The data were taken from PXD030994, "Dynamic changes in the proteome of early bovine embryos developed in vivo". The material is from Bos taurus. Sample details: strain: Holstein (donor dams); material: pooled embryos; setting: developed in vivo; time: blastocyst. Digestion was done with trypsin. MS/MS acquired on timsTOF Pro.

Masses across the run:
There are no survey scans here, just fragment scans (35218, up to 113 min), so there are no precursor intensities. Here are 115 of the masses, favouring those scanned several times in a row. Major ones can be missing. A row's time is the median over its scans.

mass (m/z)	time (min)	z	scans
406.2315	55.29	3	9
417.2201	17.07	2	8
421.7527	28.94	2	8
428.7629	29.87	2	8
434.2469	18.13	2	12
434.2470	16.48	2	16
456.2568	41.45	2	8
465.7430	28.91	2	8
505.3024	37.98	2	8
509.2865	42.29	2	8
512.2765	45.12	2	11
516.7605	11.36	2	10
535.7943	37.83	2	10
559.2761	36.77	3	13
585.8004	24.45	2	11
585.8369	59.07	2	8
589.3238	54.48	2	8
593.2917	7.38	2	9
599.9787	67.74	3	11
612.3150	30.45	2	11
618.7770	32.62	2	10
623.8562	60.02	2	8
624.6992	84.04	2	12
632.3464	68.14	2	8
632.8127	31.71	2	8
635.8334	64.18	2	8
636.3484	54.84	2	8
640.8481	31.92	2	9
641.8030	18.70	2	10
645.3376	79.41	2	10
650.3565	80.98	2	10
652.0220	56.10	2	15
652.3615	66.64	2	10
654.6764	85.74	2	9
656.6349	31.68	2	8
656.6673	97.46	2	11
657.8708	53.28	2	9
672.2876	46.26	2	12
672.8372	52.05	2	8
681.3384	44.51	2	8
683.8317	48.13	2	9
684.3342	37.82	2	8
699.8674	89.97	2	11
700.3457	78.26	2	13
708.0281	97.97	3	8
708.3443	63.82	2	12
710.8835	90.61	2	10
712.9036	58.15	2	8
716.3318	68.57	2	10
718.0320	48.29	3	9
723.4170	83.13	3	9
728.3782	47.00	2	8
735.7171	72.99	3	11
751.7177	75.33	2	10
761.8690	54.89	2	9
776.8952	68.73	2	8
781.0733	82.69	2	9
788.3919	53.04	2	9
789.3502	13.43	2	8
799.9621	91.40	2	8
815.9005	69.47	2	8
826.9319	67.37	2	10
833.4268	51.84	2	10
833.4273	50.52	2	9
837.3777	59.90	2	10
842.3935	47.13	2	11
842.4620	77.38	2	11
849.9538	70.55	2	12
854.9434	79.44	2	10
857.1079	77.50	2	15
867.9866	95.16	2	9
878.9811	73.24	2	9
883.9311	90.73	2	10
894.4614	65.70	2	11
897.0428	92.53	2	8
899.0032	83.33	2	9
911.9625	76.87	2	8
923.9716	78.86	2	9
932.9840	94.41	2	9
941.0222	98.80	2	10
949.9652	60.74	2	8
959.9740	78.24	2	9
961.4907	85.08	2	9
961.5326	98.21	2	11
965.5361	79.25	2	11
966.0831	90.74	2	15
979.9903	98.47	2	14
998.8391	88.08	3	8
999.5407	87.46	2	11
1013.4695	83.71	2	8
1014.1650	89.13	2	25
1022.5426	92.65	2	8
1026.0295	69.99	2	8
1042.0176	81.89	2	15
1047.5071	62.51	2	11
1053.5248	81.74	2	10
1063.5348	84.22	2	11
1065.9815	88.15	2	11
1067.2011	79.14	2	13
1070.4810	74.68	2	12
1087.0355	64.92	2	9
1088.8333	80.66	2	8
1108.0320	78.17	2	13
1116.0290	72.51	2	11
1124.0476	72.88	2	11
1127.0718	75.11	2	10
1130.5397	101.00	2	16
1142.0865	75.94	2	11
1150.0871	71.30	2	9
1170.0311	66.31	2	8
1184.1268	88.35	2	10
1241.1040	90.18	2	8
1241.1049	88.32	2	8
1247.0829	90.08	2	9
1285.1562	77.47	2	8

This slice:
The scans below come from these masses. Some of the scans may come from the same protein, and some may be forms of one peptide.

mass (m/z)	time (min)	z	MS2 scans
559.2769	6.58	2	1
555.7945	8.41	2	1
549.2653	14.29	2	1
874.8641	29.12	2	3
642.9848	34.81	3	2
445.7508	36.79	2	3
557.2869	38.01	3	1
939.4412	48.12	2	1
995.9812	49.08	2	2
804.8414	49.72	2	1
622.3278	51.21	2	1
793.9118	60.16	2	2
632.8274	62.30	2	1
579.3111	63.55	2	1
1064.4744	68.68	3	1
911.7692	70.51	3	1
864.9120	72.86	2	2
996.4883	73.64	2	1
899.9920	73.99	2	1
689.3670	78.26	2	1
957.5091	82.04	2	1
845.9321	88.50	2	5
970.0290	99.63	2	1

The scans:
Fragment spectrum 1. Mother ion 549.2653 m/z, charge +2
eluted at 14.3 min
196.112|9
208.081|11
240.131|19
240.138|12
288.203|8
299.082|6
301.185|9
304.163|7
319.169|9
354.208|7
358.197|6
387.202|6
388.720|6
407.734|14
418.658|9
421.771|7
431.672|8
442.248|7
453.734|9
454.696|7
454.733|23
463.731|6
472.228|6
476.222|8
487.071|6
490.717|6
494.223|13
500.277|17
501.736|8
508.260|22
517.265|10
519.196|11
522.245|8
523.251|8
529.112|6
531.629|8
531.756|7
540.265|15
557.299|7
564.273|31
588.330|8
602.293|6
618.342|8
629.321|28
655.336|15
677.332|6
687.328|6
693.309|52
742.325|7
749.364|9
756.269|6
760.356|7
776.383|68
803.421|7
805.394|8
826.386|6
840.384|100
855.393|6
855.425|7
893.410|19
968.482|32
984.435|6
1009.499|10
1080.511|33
Peak labels:
  840.384 y6
  968.482 y7
  564.273 y4
  629.321 y5-CH4SO
  240.131 b2-H2O
  540.265 precursor-H2O^2
  517.265 precursor-CH4SO^2
  288.203 y2
  387.202 b3-H2O
Leading candidate: EKFEEM[Oxidation]IR (0.95)
Source protein: T-complex protein 1 subunit epsilon (CCT5, F1MWD3)

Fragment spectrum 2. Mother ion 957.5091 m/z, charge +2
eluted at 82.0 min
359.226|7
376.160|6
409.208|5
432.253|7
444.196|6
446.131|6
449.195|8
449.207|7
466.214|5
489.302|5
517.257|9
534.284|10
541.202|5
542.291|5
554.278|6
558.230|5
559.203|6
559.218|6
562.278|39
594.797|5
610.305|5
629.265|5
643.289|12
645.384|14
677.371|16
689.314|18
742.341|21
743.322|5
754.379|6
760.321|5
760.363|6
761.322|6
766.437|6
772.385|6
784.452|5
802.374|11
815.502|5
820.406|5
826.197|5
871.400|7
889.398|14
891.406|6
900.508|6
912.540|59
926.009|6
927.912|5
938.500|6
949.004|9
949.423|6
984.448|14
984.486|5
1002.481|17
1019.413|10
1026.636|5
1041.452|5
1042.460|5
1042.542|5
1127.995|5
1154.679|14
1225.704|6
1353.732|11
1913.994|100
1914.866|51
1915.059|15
Peak labels:
  912.540 y9
  742.341 b8-H2O
  689.314 b7
  1002.481 b10
  889.398 b9
  645.384 y6
  1154.679 y11
  949.004 precursor-NH3^2
  871.400 b9-H2O
  1225.704 y12
  444.196 b4-H2O
  760.363 b8
  559.218 b6-NH3
  984.486 b10-H2O
  743.322 b8-NH3
  558.230 b6-H2O
  815.502 y8
Leading candidate: SIM[Oxidation]NGGLAEIPGLSINLAK (0.90)
Source protein: Peroxisomal multifunctional enzyme type 2 (HSD17B4, A0AAA9TEQ9)

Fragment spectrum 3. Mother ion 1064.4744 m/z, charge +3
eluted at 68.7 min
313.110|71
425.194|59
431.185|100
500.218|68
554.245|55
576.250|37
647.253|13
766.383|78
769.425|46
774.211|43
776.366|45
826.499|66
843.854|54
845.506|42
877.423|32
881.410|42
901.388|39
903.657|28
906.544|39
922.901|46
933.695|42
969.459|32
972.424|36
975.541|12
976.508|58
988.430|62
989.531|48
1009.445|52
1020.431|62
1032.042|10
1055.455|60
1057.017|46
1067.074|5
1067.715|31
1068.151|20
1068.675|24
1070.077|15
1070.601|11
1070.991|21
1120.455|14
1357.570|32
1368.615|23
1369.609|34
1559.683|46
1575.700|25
Peak labels: no assignments
Leading candidate: none found

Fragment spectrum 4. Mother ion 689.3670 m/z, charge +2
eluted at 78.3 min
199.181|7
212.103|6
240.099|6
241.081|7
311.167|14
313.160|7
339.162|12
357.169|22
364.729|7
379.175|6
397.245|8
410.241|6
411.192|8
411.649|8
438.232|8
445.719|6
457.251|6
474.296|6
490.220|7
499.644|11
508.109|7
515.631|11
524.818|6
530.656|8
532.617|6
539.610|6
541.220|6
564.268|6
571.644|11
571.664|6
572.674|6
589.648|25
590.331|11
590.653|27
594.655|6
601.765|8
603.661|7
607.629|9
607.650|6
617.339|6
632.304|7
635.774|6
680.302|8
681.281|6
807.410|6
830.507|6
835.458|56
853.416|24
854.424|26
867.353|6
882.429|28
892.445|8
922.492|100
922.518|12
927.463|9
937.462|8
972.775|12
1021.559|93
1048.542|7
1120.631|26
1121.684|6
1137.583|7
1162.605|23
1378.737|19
Peak labels:
  922.492 y8
  1021.559 y9
  835.458 y7
  1120.631 y10
  357.169 b3
  339.162 b3-H2O
  438.232 b4-H2O
  241.081 b2-NH3
  474.296 y4
  240.099 b2-H2O
Leading candidate: EQVVSFVDSLVR (0.90)
Source protein: Origin recognition complex subunit 3 (ORC3, Q32PJ3)

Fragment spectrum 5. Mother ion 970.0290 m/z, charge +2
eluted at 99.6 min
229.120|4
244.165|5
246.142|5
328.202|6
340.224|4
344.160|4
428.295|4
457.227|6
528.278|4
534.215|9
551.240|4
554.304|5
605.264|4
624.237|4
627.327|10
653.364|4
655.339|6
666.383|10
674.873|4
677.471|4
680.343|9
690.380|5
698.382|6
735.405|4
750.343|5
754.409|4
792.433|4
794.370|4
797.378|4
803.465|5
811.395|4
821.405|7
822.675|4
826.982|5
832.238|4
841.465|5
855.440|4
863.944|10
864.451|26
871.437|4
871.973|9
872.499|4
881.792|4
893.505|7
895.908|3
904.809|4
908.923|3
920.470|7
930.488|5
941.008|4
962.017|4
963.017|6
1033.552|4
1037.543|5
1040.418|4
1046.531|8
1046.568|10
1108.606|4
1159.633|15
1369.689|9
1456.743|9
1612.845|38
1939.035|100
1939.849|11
Peak labels:
  1939.035 precursor
  1612.845 y14
  1159.633 y10
  863.944 y15^2
  1046.568 y9
  893.505 b8
  803.465 y7
  690.380 y6
  244.165 y2
  855.440 y15-NH3^2
  340.224 y3-NH3
Leading candidate: LVNPDQLLNEIM[Oxidation]SVLPK (0.90)
Source protein: Maternal embryonic leucine zipper kinase (MELK, A9Q1J5)

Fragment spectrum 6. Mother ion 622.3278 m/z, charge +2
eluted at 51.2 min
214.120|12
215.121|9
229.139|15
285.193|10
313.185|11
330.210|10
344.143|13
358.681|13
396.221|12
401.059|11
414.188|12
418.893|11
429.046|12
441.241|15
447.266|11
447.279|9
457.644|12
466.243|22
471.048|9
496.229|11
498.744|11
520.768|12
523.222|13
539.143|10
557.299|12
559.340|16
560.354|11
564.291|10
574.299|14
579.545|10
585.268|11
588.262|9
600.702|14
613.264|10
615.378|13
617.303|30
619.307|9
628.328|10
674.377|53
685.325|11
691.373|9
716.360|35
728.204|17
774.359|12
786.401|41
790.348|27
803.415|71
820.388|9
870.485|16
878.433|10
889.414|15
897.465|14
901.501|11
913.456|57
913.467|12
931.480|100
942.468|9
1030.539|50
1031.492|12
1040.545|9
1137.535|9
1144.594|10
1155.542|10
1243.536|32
Peak labels:
  931.480 y8
  803.415 y7
  674.377 y6
  1030.539 y9
  786.401 y7-NH3
  466.243 y8^2
  441.241 b4
  913.467 y8-H2O
  214.120 b2
  685.325 b6
  313.185 b3
  1144.594 y10
  285.193 a3
  564.291 y10-NH3^2
Leading candidate: VNVQEDLSALR (0.99)
Source protein: Marker of proliferation Ki-67 (MKI67, E1BPD7)

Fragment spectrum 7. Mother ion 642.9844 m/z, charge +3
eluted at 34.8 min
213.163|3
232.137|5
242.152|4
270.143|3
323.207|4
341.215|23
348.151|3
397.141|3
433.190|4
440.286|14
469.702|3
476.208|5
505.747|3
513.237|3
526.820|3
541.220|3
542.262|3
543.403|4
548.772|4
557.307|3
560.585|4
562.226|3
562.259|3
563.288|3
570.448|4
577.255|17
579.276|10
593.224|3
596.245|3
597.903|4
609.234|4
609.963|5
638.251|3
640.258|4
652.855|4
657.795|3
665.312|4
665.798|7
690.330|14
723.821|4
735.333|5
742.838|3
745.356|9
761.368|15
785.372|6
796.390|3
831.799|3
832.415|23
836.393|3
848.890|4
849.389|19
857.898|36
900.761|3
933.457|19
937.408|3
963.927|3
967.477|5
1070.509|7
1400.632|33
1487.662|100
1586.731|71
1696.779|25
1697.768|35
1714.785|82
Peak labels:
  1487.662 y15
  1714.785 y17
  1586.731 y16
  857.898 y17^2
  1697.768 y17-NH3
  1400.632 y14
  1696.779 y17-H2O
  832.415 y8
  341.215 b3
  849.389 y17-NH3^2
  933.457 y9
  577.255 y5
  761.368 y7
  690.330 y6
  440.286 b4
  579.276 y11^2
  1070.509 y10
  735.333 y15-H2O^2
  609.963 y18^3
  476.208 y4
  232.137 y2
  848.890 y17-H2O^2
  323.207 b3-H2O
  665.312 y13^2
  213.163 b2
  397.141 GDSH internal
Leading candidate: VIQVSAGDSHTAALTEDGR (0.99)
Source protein: Regulator of chromosome condensation (RCC1, A0A3Q1LX10)

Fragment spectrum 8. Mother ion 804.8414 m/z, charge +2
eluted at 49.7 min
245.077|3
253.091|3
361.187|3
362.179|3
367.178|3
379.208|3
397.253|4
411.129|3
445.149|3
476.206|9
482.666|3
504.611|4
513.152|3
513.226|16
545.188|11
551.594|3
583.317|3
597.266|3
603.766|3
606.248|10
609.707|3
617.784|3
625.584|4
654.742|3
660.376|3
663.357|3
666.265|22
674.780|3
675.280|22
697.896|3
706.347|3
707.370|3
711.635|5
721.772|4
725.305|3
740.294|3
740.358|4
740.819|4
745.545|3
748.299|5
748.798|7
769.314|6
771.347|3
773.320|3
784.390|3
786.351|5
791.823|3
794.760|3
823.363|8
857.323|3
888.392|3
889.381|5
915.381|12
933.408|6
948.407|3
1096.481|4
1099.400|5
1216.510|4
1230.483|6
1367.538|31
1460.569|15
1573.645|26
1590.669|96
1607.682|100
Peak labels:
  1367.538 y10
  675.280 y10-H2O^2
  666.265 b10-NH3^2
  513.226 y4
  1460.569 b11-NH3
  915.381 b7-H2O
  606.248 b5-NH3
  823.363 y6
  1230.483 y9
  769.314 b6-NH3
  933.408 b7
  786.351 b6
  1216.510 b9-NH3
  1096.481 b8
  740.819 y11^2
  362.179 b3-NH3
  674.780 b10^2
  379.208 b3
Leading candidate: QLHDEYFYHDEL (0.99)
Source protein: Reticulocalbin-2 (RCN2, Q0VCQ9)

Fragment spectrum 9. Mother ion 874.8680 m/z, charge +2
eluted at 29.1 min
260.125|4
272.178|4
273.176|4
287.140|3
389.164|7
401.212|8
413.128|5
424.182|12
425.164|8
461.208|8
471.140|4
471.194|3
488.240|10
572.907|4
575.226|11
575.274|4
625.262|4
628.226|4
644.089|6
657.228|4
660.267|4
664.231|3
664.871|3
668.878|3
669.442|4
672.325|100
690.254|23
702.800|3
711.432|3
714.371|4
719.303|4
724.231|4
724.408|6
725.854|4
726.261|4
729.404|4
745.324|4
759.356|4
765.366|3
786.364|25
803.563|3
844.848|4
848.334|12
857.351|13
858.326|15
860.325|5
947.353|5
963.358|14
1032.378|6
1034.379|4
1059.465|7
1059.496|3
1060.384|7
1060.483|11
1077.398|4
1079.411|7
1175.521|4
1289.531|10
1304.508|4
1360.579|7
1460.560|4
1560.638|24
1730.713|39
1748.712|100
Peak labels:
  1748.712 precursor
  672.325 y6
  786.364 y7
  1560.638 y14
  690.254 b7
  858.326 b8-H2O
  963.358 b9
  575.226 b6
  488.240 y4
  1289.531 y11
  401.212 y3
  389.164 b4
  1060.384 b10-NH3
  1360.579 y12
  575.274 y5
  745.324 y13^2
  1460.560 b14-NH3
  260.125 b3
  1077.398 b10
  1059.496 y9
Leading candidate: STAEADDWSNPSSEPR (0.99)
Source protein: Protein-serine/threonine kinase (PDK3, A6QLG3)

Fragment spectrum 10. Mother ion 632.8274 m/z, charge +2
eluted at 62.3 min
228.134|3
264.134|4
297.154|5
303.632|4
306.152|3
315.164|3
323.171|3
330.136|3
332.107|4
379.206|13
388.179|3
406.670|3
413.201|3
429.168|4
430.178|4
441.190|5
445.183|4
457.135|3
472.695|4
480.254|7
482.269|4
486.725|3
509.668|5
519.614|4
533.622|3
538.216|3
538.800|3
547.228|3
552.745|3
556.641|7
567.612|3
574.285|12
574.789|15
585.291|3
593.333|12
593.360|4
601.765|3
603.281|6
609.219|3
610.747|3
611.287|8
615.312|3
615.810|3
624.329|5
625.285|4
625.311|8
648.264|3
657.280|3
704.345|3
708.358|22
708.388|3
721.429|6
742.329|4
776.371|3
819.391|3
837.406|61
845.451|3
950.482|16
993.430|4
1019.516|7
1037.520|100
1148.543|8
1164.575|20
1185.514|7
Peak labels:
  1037.520 y9
  837.406 y7
  708.358 y6
  950.482 y8
  574.789 y10-NH3^2
  379.206 y3
  593.333 y5
  574.285 y10-H2O^2
  1148.543 y10-NH3
  1019.516 y9-H2O
  480.254 y4
  297.154 b3-H2O
  819.391 y7-H2O
  228.134 b2
  315.164 b3
Leading candidate: VQSLEDLTGFR (0.99)
Source protein: Marker of proliferation Ki-67 (MKI67, E1BPD7)

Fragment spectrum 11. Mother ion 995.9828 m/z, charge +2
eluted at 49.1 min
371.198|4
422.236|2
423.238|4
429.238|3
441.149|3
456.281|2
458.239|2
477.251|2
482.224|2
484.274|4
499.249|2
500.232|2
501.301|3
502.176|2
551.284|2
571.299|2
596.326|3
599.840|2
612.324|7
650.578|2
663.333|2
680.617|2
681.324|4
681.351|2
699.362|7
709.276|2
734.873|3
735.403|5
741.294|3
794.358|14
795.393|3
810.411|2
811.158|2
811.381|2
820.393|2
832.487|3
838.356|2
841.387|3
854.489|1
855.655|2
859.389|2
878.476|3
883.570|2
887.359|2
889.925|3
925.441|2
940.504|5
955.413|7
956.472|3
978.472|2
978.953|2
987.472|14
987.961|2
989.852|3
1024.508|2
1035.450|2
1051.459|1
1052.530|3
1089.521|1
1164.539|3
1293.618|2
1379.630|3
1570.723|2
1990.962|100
Peak labels:
  1990.962 precursor
  794.358 y6
  987.472 precursor-NH3^2
  612.324 b5
  699.362 b6
  940.504 b8
  681.324 y11-H2O^2
  484.274 b4
  1379.630 y11
  1164.539 y9
  551.284 y4
  1293.618 b11-H2O
  681.351 b6-H2O
  422.236 y3
  499.249 EQLQ internal
  456.281 a4
  502.176 ENEE internal
  1051.459 y8
Leading candidate: LEQLQSQLQENEEFQK (0.99)
Source protein: Microtubule actin crosslinking factor 1 (MACF1, A0AAA9T0L5)

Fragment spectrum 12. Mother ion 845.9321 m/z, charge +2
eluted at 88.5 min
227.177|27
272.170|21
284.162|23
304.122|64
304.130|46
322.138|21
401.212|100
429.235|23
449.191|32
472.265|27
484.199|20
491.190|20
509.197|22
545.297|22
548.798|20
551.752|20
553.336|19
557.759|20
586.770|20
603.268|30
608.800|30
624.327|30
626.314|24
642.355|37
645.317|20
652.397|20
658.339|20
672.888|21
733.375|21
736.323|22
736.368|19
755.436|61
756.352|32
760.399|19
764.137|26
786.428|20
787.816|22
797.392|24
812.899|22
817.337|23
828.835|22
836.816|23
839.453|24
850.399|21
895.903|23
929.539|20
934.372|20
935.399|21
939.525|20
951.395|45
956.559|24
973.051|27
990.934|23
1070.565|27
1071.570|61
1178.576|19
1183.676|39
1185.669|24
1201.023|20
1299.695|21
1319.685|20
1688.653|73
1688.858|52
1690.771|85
Peak labels:
  401.212 y3
  755.436 y6
  304.130 b3-H2O
  642.355 y5
  429.235 IDSL internal
  272.170 y2
  322.138 b3
Leading candidate: SSFADIDSLLQIEPR (0.99)
Source protein: Translocase of outer mitochondrial membrane 34 (TOMM34, A0ABI0NLH2)

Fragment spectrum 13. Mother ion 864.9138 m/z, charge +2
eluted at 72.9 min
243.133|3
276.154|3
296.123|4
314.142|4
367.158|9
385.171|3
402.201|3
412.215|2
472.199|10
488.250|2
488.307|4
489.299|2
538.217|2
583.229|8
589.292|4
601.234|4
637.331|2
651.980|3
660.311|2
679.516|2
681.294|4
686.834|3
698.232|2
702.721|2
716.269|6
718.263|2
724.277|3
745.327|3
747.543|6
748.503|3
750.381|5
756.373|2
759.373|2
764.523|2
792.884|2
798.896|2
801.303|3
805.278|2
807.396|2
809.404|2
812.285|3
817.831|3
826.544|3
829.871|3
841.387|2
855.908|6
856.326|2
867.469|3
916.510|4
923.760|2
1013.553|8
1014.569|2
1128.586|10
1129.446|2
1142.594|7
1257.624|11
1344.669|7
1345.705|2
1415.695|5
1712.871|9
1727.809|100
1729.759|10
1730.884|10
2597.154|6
Peak labels:
  1257.624 y10
  472.199 b5
  1128.586 y9
  367.158 b4-H2O
  583.229 b6-H2O
  1013.553 y8
  1344.669 y11
  716.269 b7
  855.908 precursor-H2O^2
  750.381 y13-NH3^2
  1415.695 y12
  601.234 b6
  296.123 b3-H2O
  488.307 y4
  916.510 y7
  385.171 b4
  276.154 y2
  798.896 y14-NH3^2
  807.396 y14^2
Leading candidate: DPTASEDPEWILVEK (0.99)
Source protein: Reticulocalbin-2 (RCN2, Q0VCQ9)

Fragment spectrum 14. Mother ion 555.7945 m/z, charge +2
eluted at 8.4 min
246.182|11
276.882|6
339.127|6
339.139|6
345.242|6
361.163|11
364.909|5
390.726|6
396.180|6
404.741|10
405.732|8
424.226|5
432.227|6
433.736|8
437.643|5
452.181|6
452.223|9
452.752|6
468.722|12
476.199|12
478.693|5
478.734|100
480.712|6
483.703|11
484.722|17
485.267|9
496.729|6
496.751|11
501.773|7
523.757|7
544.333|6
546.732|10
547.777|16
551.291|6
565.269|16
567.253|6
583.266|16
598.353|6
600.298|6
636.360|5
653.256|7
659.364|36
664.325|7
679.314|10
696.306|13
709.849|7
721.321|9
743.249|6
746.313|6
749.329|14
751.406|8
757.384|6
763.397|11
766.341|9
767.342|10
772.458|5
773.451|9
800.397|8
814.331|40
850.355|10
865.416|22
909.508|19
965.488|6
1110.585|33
Peak labels:
  659.364 y6
  1110.585 precursor
  865.416 b8
  909.508 y8
  749.329 b7-NH3
  246.182 y2
  452.223 b4
  766.341 b7
  339.139 b3
  567.253 b5
  424.226 a4
  772.458 y7
Leading candidate: SNHIDQAVVK (0.99)
Source protein: Microtubule actin crosslinking factor 1 (MACF1, A0AAA9T0L5)

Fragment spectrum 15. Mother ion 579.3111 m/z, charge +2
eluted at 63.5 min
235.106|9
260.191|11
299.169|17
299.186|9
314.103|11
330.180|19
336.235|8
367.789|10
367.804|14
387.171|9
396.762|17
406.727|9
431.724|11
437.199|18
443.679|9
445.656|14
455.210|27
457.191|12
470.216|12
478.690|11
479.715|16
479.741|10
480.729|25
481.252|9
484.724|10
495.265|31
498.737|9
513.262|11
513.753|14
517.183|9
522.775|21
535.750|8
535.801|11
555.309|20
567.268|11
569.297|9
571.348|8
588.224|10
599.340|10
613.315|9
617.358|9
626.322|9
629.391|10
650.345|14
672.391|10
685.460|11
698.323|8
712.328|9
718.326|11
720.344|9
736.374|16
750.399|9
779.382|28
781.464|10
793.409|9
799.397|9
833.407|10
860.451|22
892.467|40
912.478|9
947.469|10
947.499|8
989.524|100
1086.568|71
Peak labels:
  989.524 y9
  1086.568 y10
  892.467 y8
  495.265 y9^2
  779.382 y7
  455.210 PLED internal
  736.374 b7
  650.345 y6
Leading candidate: APPLEDLAGFK (0.99)
Source protein: Marker of proliferation Ki-67 (MKI67, E1BPD7)

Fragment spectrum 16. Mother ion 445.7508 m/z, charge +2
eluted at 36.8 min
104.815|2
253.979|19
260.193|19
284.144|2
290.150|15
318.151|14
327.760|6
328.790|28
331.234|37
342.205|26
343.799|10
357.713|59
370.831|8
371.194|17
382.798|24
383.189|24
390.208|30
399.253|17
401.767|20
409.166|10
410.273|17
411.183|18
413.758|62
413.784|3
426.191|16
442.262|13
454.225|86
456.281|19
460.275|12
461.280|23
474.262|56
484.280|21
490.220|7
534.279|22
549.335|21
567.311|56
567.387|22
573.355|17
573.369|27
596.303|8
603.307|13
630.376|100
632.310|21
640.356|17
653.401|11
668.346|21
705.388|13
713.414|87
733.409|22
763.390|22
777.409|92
Peak labels:
  630.376 y6
  777.409 y7
  713.414 y7-CH4SO
  567.311 b6-CH4SO
  331.234 y3
  260.193 y2
  573.355 y5
  290.150 a3
  318.151 b3
  442.262 y4-H2O
  460.275 y4
Leading candidate: LM[Oxidation]GLEALK (0.99)
Source protein: T-complex protein 1 subunit epsilon (CCT5, F1MWD3)

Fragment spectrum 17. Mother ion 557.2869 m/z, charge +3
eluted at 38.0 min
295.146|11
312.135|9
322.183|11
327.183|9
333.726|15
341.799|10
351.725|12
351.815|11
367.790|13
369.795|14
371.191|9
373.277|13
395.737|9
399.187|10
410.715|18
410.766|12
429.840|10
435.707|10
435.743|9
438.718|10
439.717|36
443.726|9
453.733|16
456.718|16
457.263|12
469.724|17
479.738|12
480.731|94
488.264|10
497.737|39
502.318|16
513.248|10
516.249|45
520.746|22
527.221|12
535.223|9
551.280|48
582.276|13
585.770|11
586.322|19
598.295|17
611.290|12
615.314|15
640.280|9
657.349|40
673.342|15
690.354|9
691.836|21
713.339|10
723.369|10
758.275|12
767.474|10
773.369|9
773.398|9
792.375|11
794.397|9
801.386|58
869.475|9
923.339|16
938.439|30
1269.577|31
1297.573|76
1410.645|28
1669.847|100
Peak labels:
  1669.847 precursor
  1297.573 b11
  801.386 b7
  551.280 precursor-H2O^3
  516.249 b4
  1269.577 a11
  938.439 b8
  1410.645 b12
  469.724 b8^2
  598.295 b5-NH3
  502.318 y4
  615.314 b5
  373.277 y3
  640.280 b11-H2O^2
  869.475 y7
Leading candidate: RDPFVGEHTEEILK (0.99)
Source protein: Alpha-methylacyl-CoA racemase (AMACR, Q148I9)

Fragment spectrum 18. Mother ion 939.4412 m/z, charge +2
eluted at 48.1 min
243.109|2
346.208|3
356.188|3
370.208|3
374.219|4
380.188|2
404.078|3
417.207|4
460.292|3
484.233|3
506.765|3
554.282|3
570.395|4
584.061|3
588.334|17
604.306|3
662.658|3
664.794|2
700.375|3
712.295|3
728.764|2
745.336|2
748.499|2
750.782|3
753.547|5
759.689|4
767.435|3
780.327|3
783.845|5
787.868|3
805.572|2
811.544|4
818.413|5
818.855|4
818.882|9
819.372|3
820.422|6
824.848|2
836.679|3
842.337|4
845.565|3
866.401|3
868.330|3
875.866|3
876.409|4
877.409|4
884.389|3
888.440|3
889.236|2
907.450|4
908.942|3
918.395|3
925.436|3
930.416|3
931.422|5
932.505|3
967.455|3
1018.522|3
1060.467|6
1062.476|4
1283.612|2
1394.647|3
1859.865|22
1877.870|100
Peak labels:
  588.334 y5
  818.882 y14^2
  1060.467 b10
  818.413 y7
  907.450 precursor-CH4SO^2
  842.337 b8-H2O
  1018.522 y9
  866.401 y15-H2O^2
  1394.647 y12
  346.208 y3
  356.188 b4
  745.336 b7
Leading candidate: AGINQNM[Oxidation]DSITEELQAK (0.99)
Source protein: Microtubule actin crosslinking factor 1 (MACF1, A0AAA9T0L5)

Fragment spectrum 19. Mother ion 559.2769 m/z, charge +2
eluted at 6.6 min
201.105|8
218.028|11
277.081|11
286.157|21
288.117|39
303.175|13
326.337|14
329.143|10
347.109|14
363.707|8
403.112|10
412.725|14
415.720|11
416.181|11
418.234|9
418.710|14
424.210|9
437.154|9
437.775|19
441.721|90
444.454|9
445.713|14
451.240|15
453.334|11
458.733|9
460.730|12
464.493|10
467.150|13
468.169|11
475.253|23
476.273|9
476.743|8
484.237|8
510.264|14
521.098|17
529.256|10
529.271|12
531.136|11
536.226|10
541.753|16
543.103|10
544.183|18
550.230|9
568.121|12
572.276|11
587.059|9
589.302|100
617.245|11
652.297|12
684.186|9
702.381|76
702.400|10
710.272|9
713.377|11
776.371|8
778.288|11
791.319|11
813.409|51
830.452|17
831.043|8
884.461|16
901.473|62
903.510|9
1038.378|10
Peak labels:
  589.302 y5
  702.381 y6
  901.473 y8
  813.409 y7-NH3
  288.117 b3
  475.253 y4
  286.157 y2-NH3
  830.452 y7
  884.461 y8-NH3
  451.240 y8^2
  303.175 y2
  415.720 y7^2
  572.276 y5-NH3
  416.181 b4
  329.143 EAQ internal
  529.256 b5
Leading candidate: SEAQINTAQR (0.99)
Source protein: Probable ATP-dependent RNA helicase DDX27 (DDX27, A1A4H6)

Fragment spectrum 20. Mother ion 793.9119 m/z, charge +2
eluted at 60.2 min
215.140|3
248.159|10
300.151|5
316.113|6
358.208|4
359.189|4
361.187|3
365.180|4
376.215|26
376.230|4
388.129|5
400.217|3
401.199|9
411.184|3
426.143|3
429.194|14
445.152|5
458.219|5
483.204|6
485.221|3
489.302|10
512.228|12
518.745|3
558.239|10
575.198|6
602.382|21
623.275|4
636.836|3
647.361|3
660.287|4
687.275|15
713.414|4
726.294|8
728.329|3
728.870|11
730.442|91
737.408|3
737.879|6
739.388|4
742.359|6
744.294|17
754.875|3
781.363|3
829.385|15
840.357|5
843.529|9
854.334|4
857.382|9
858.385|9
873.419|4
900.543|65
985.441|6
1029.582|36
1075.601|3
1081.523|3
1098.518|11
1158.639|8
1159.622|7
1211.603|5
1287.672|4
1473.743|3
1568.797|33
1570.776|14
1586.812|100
Peak labels:
  1586.812 precursor
  730.442 y6
  900.543 y8
  1029.582 y9
  376.215 y3
  602.382 y5
  744.294 b7
  687.275 b6
  829.385 a8
  429.194 b4
  1098.518 b10
  728.870 y13-NH3^2
  558.239 b5
  489.302 y4
  248.159 y2
  858.385 b8 13C
  857.382 b8
  401.199 a4
  843.529 y7
  1158.639 y10
  726.294 b7-H2O
  316.113 GEE internal
  985.441 b9
  1211.603 b11
  445.152 GEEE internal
  388.129 EEE internal
  300.151 b3
  1287.672 y11
  358.208 y3-H2O
  713.414 y6-NH3
  359.189 y3-NH3
  411.184 b4-H2O
  1473.743 y13
Leading candidate: LGEEEEGIQLLQTK (0.99)
Source protein: Receptor for retinol uptake STRA6 (STRA6, Q0V8E7)

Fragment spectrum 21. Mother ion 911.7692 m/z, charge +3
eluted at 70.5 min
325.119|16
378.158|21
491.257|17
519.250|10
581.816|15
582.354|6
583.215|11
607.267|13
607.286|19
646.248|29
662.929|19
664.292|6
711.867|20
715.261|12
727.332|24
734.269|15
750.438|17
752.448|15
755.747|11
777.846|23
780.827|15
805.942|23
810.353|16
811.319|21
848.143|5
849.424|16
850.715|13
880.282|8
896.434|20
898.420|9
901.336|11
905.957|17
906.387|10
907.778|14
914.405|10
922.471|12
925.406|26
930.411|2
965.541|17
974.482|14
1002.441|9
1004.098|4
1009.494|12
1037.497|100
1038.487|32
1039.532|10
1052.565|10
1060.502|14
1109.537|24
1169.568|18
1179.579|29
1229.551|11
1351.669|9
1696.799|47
Peak labels:
  1037.497 b9
  1696.799 y17
  378.158 b3
  811.319 b7
  896.434 y18-H2O^2
  1169.568 y23-H2O^2
  750.438 y8
  491.257 PAGPPA internal
  607.267 b5
  1009.494 a9
  906.387 b8-H2O
  1351.669 y14
  582.354 y6
  664.292 b6
Leading candidate: TEFTQGM[Oxidation]ILPTM[Oxidation]NGESVDPAGPPALK (0.90)
Source protein: Activator of 90 kDa heat shock protein ATPase homolog 1 (AHSA1, Q3T0G3)

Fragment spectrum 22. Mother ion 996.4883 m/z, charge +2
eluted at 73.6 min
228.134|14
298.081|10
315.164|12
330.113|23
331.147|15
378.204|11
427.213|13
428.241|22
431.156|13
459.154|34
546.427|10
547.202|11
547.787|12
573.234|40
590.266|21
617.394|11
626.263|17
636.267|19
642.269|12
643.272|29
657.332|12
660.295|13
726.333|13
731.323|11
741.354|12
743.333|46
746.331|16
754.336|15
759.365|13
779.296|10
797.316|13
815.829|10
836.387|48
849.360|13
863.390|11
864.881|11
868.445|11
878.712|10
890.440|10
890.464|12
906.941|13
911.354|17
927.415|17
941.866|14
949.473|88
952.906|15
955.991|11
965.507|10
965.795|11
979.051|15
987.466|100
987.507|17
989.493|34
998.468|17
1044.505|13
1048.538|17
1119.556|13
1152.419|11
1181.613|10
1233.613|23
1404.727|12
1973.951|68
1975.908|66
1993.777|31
Peak labels:
  949.473 y8
  836.387 y7
  459.154 b4-NH3
  643.272 b6-NH3
  330.113 b3-NH3
  1233.613 y11
  636.267 y5
  927.415 b9-NH3
  1048.538 y9
  1119.556 y10
  759.365 b7
  660.295 b6
  741.354 b7-H2O
Leading candidate: QM[Oxidation]AEIAVNAVLTVADM[Oxidation]QR (0.90)
Source protein: T-complex protein 1 subunit epsilon (CCT5, F1MWD3)

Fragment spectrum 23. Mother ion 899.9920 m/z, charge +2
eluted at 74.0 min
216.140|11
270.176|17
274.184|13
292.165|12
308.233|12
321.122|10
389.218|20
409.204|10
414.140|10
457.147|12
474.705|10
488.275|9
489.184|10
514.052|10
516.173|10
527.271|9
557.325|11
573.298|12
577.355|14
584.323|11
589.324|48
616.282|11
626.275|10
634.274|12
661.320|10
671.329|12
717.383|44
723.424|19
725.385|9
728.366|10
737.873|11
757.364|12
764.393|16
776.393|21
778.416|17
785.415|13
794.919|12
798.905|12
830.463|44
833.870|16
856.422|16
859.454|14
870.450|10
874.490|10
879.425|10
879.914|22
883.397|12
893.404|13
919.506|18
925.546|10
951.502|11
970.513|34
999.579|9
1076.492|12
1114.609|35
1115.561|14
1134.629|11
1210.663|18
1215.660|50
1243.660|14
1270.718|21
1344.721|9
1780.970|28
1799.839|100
Peak labels:
  1215.660 y11
  589.324 y5
  830.463 y7
  717.383 y6
  1114.609 y10
  1210.663 b11
  856.422 b8
  274.184 y2
  785.415 y14-NH3^2
  308.233 b3-H2O
  951.502 b9-H2O
  584.323 b5
  925.546 y8-H2O
  728.366 y13-H2O^2
  488.275 y4
  1344.721 y12
Leading candidate: VIIEETGNLIQTVDVR (0.99)
Source protein: RNA polymerase II-associated protein 3 (RPAP3, A0AAA9SL80)

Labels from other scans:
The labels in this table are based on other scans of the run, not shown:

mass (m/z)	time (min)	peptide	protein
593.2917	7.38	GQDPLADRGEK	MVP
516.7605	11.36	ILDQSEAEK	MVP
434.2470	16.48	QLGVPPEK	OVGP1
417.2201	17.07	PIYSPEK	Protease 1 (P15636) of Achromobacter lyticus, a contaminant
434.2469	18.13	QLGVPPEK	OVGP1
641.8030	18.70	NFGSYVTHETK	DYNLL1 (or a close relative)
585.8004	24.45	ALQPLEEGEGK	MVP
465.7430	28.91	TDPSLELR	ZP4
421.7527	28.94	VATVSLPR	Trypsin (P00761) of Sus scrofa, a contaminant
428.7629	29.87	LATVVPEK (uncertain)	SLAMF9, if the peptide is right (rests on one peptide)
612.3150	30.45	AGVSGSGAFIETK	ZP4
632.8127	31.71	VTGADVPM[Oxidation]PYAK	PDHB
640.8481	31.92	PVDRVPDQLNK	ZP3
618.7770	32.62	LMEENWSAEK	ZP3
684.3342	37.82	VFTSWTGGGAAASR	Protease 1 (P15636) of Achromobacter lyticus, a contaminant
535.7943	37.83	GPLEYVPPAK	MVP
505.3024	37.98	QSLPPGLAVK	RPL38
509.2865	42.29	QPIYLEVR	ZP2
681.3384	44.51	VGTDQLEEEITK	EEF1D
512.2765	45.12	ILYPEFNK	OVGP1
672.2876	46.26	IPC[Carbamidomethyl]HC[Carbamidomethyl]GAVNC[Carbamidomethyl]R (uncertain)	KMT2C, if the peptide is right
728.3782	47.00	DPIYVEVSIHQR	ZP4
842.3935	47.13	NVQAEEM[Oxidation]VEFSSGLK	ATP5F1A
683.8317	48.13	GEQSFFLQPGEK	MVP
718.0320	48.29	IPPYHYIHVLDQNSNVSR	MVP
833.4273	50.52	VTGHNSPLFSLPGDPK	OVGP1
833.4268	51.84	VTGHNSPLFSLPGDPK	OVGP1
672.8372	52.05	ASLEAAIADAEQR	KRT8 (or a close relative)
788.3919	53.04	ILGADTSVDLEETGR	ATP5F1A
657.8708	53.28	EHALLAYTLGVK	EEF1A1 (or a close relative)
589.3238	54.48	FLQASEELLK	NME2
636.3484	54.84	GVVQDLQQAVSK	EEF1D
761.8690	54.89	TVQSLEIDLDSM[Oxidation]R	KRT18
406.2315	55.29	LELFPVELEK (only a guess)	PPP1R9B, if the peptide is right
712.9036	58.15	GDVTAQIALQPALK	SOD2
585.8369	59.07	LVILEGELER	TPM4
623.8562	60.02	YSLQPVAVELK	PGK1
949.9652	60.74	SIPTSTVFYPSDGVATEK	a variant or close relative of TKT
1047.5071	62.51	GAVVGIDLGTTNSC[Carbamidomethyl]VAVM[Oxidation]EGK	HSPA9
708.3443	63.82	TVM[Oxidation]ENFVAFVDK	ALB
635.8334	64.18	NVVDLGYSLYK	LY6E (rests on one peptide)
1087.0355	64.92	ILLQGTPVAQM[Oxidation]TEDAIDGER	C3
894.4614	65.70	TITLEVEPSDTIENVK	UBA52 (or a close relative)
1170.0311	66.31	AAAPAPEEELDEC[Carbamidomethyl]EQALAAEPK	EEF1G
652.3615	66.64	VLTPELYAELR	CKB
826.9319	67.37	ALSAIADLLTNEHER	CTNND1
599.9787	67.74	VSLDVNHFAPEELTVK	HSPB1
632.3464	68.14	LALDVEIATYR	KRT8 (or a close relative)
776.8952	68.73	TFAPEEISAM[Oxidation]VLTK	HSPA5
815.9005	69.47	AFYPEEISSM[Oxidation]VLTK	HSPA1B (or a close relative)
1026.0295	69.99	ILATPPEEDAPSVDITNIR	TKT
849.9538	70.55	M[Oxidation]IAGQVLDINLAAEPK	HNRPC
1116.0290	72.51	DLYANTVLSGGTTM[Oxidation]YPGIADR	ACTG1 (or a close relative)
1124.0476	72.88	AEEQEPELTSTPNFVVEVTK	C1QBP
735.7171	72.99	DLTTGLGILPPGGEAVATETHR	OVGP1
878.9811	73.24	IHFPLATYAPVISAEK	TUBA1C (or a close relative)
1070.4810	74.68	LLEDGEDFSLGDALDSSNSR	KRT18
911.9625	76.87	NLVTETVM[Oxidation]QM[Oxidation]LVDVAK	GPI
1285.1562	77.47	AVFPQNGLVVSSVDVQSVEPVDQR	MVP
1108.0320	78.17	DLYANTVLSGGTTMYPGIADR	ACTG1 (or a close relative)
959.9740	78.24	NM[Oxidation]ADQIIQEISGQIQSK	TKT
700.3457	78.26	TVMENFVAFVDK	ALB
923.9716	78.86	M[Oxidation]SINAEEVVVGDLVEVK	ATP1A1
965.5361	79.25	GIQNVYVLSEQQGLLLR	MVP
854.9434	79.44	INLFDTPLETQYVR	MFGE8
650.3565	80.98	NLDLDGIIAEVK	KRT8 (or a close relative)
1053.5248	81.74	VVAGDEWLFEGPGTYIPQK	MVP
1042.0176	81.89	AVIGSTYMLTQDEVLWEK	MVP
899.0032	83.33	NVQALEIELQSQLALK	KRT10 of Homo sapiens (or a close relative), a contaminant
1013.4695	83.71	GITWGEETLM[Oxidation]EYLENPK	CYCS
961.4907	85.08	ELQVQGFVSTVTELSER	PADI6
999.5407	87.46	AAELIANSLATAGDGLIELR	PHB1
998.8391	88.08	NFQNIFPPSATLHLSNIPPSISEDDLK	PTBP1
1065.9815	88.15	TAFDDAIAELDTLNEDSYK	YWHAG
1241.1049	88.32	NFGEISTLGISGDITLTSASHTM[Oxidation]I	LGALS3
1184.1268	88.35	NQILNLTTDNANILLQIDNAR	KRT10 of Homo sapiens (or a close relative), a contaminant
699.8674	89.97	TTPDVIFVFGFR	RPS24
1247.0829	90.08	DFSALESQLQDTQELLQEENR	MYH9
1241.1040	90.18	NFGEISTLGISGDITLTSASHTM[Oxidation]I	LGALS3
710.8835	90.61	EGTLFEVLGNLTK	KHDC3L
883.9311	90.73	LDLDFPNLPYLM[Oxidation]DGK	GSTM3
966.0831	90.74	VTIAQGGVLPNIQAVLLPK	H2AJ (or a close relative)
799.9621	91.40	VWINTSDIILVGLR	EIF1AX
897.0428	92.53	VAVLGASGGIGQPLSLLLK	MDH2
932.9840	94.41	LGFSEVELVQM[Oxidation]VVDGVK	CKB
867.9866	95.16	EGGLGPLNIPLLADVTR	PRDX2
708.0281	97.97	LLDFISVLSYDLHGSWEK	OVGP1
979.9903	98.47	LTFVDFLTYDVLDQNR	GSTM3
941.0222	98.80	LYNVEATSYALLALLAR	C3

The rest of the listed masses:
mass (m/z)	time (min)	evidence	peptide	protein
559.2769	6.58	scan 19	SEAQINTAQR	DDX27
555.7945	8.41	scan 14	SNHIDQAVVK	MACF1
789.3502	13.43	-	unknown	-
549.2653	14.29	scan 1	EKFEEM[Oxidation]IR	CCT5
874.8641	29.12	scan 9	STAEADDWSNPSSEPR	PDK3
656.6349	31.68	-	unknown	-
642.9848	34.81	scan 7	VIQVSAGDSHTAALTEDGR	RCC1
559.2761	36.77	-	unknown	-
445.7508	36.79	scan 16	LM[Oxidation]GLEALK	CCT5
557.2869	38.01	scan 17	RDPFVGEHTEEILK	AMACR
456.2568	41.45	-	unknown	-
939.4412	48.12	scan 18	AGINQNM[Oxidation]DSITEELQAK	MACF1
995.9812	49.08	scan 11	LEQLQSQLQENEEFQK	MACF1
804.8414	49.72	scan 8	QLHDEYFYHDEL	RCN2
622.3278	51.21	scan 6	VNVQEDLSALR	MKI67
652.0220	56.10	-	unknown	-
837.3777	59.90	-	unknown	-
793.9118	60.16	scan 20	LGEEEEGIQLLQTK	STRA6
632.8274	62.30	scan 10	VQSLEDLTGFR	MKI67
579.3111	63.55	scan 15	APPLEDLAGFK	MKI67
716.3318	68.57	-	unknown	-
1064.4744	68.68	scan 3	unknown	-
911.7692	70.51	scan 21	TEFTQGM[Oxidation]ILPTM[Oxidation]NGESVDPAGPPALK	AHSA1
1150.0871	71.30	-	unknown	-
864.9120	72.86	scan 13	DPTASEDPEWILVEK	RCN2
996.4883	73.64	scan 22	QM[Oxidation]AEIAVNAVLTVADM[Oxidation]QR	CCT5
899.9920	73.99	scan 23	VIIEETGNLIQTVDVR	RPAP3
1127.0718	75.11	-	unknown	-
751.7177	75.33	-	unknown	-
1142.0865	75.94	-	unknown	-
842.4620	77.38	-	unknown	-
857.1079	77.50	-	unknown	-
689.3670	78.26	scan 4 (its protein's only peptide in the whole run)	EQVVSFVDSLVR	ORC3 (rests on one peptide)
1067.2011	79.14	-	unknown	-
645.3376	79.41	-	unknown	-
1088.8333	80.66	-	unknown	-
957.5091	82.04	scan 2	SIM[Oxidation]NGGLAEIPGLSINLAK	HSD17B4
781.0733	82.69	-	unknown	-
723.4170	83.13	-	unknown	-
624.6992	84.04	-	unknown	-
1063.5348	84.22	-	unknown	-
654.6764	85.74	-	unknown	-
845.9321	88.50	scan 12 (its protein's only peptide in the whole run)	SSFADIDSLLQIEPR	TOMM34 (rests on one peptide)
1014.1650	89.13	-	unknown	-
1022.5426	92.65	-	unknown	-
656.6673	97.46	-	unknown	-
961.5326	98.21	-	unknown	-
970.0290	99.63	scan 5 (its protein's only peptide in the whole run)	LVNPDQLLNEIM[Oxidation]SVLPK	MELK (rests on one peptide)
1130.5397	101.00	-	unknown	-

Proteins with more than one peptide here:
- Scans 1, 16 and 22: 3 peptides of T-complex protein 1 subunit epsilon (CCT5, F1MWD3). These scans cover residues 28-35, 184-201 and 283-290 of its 541 residues.
- Scans 6, 10 and 15: 3 peptides of Marker of proliferation Ki-67 (MKI67, E1BPD7). These scans cover residues 1115-1125, 1172-1182 and 1356-1366 of its 3363 residues.
- Scans 8 and 13: 2 peptides of Reticulocalbin-2 (RCN2, Q0VCQ9). These scans cover residues 218-232 and 306-317 of its 317 residues.
- Scans 11, 14 and 18: 3 peptides of Microtubule actin crosslinking factor 1 (MACF1, A0AAA9T0L5). These scans cover residues 4677-4686, 4828-4843 and 4987-5003 of its 7557 residues.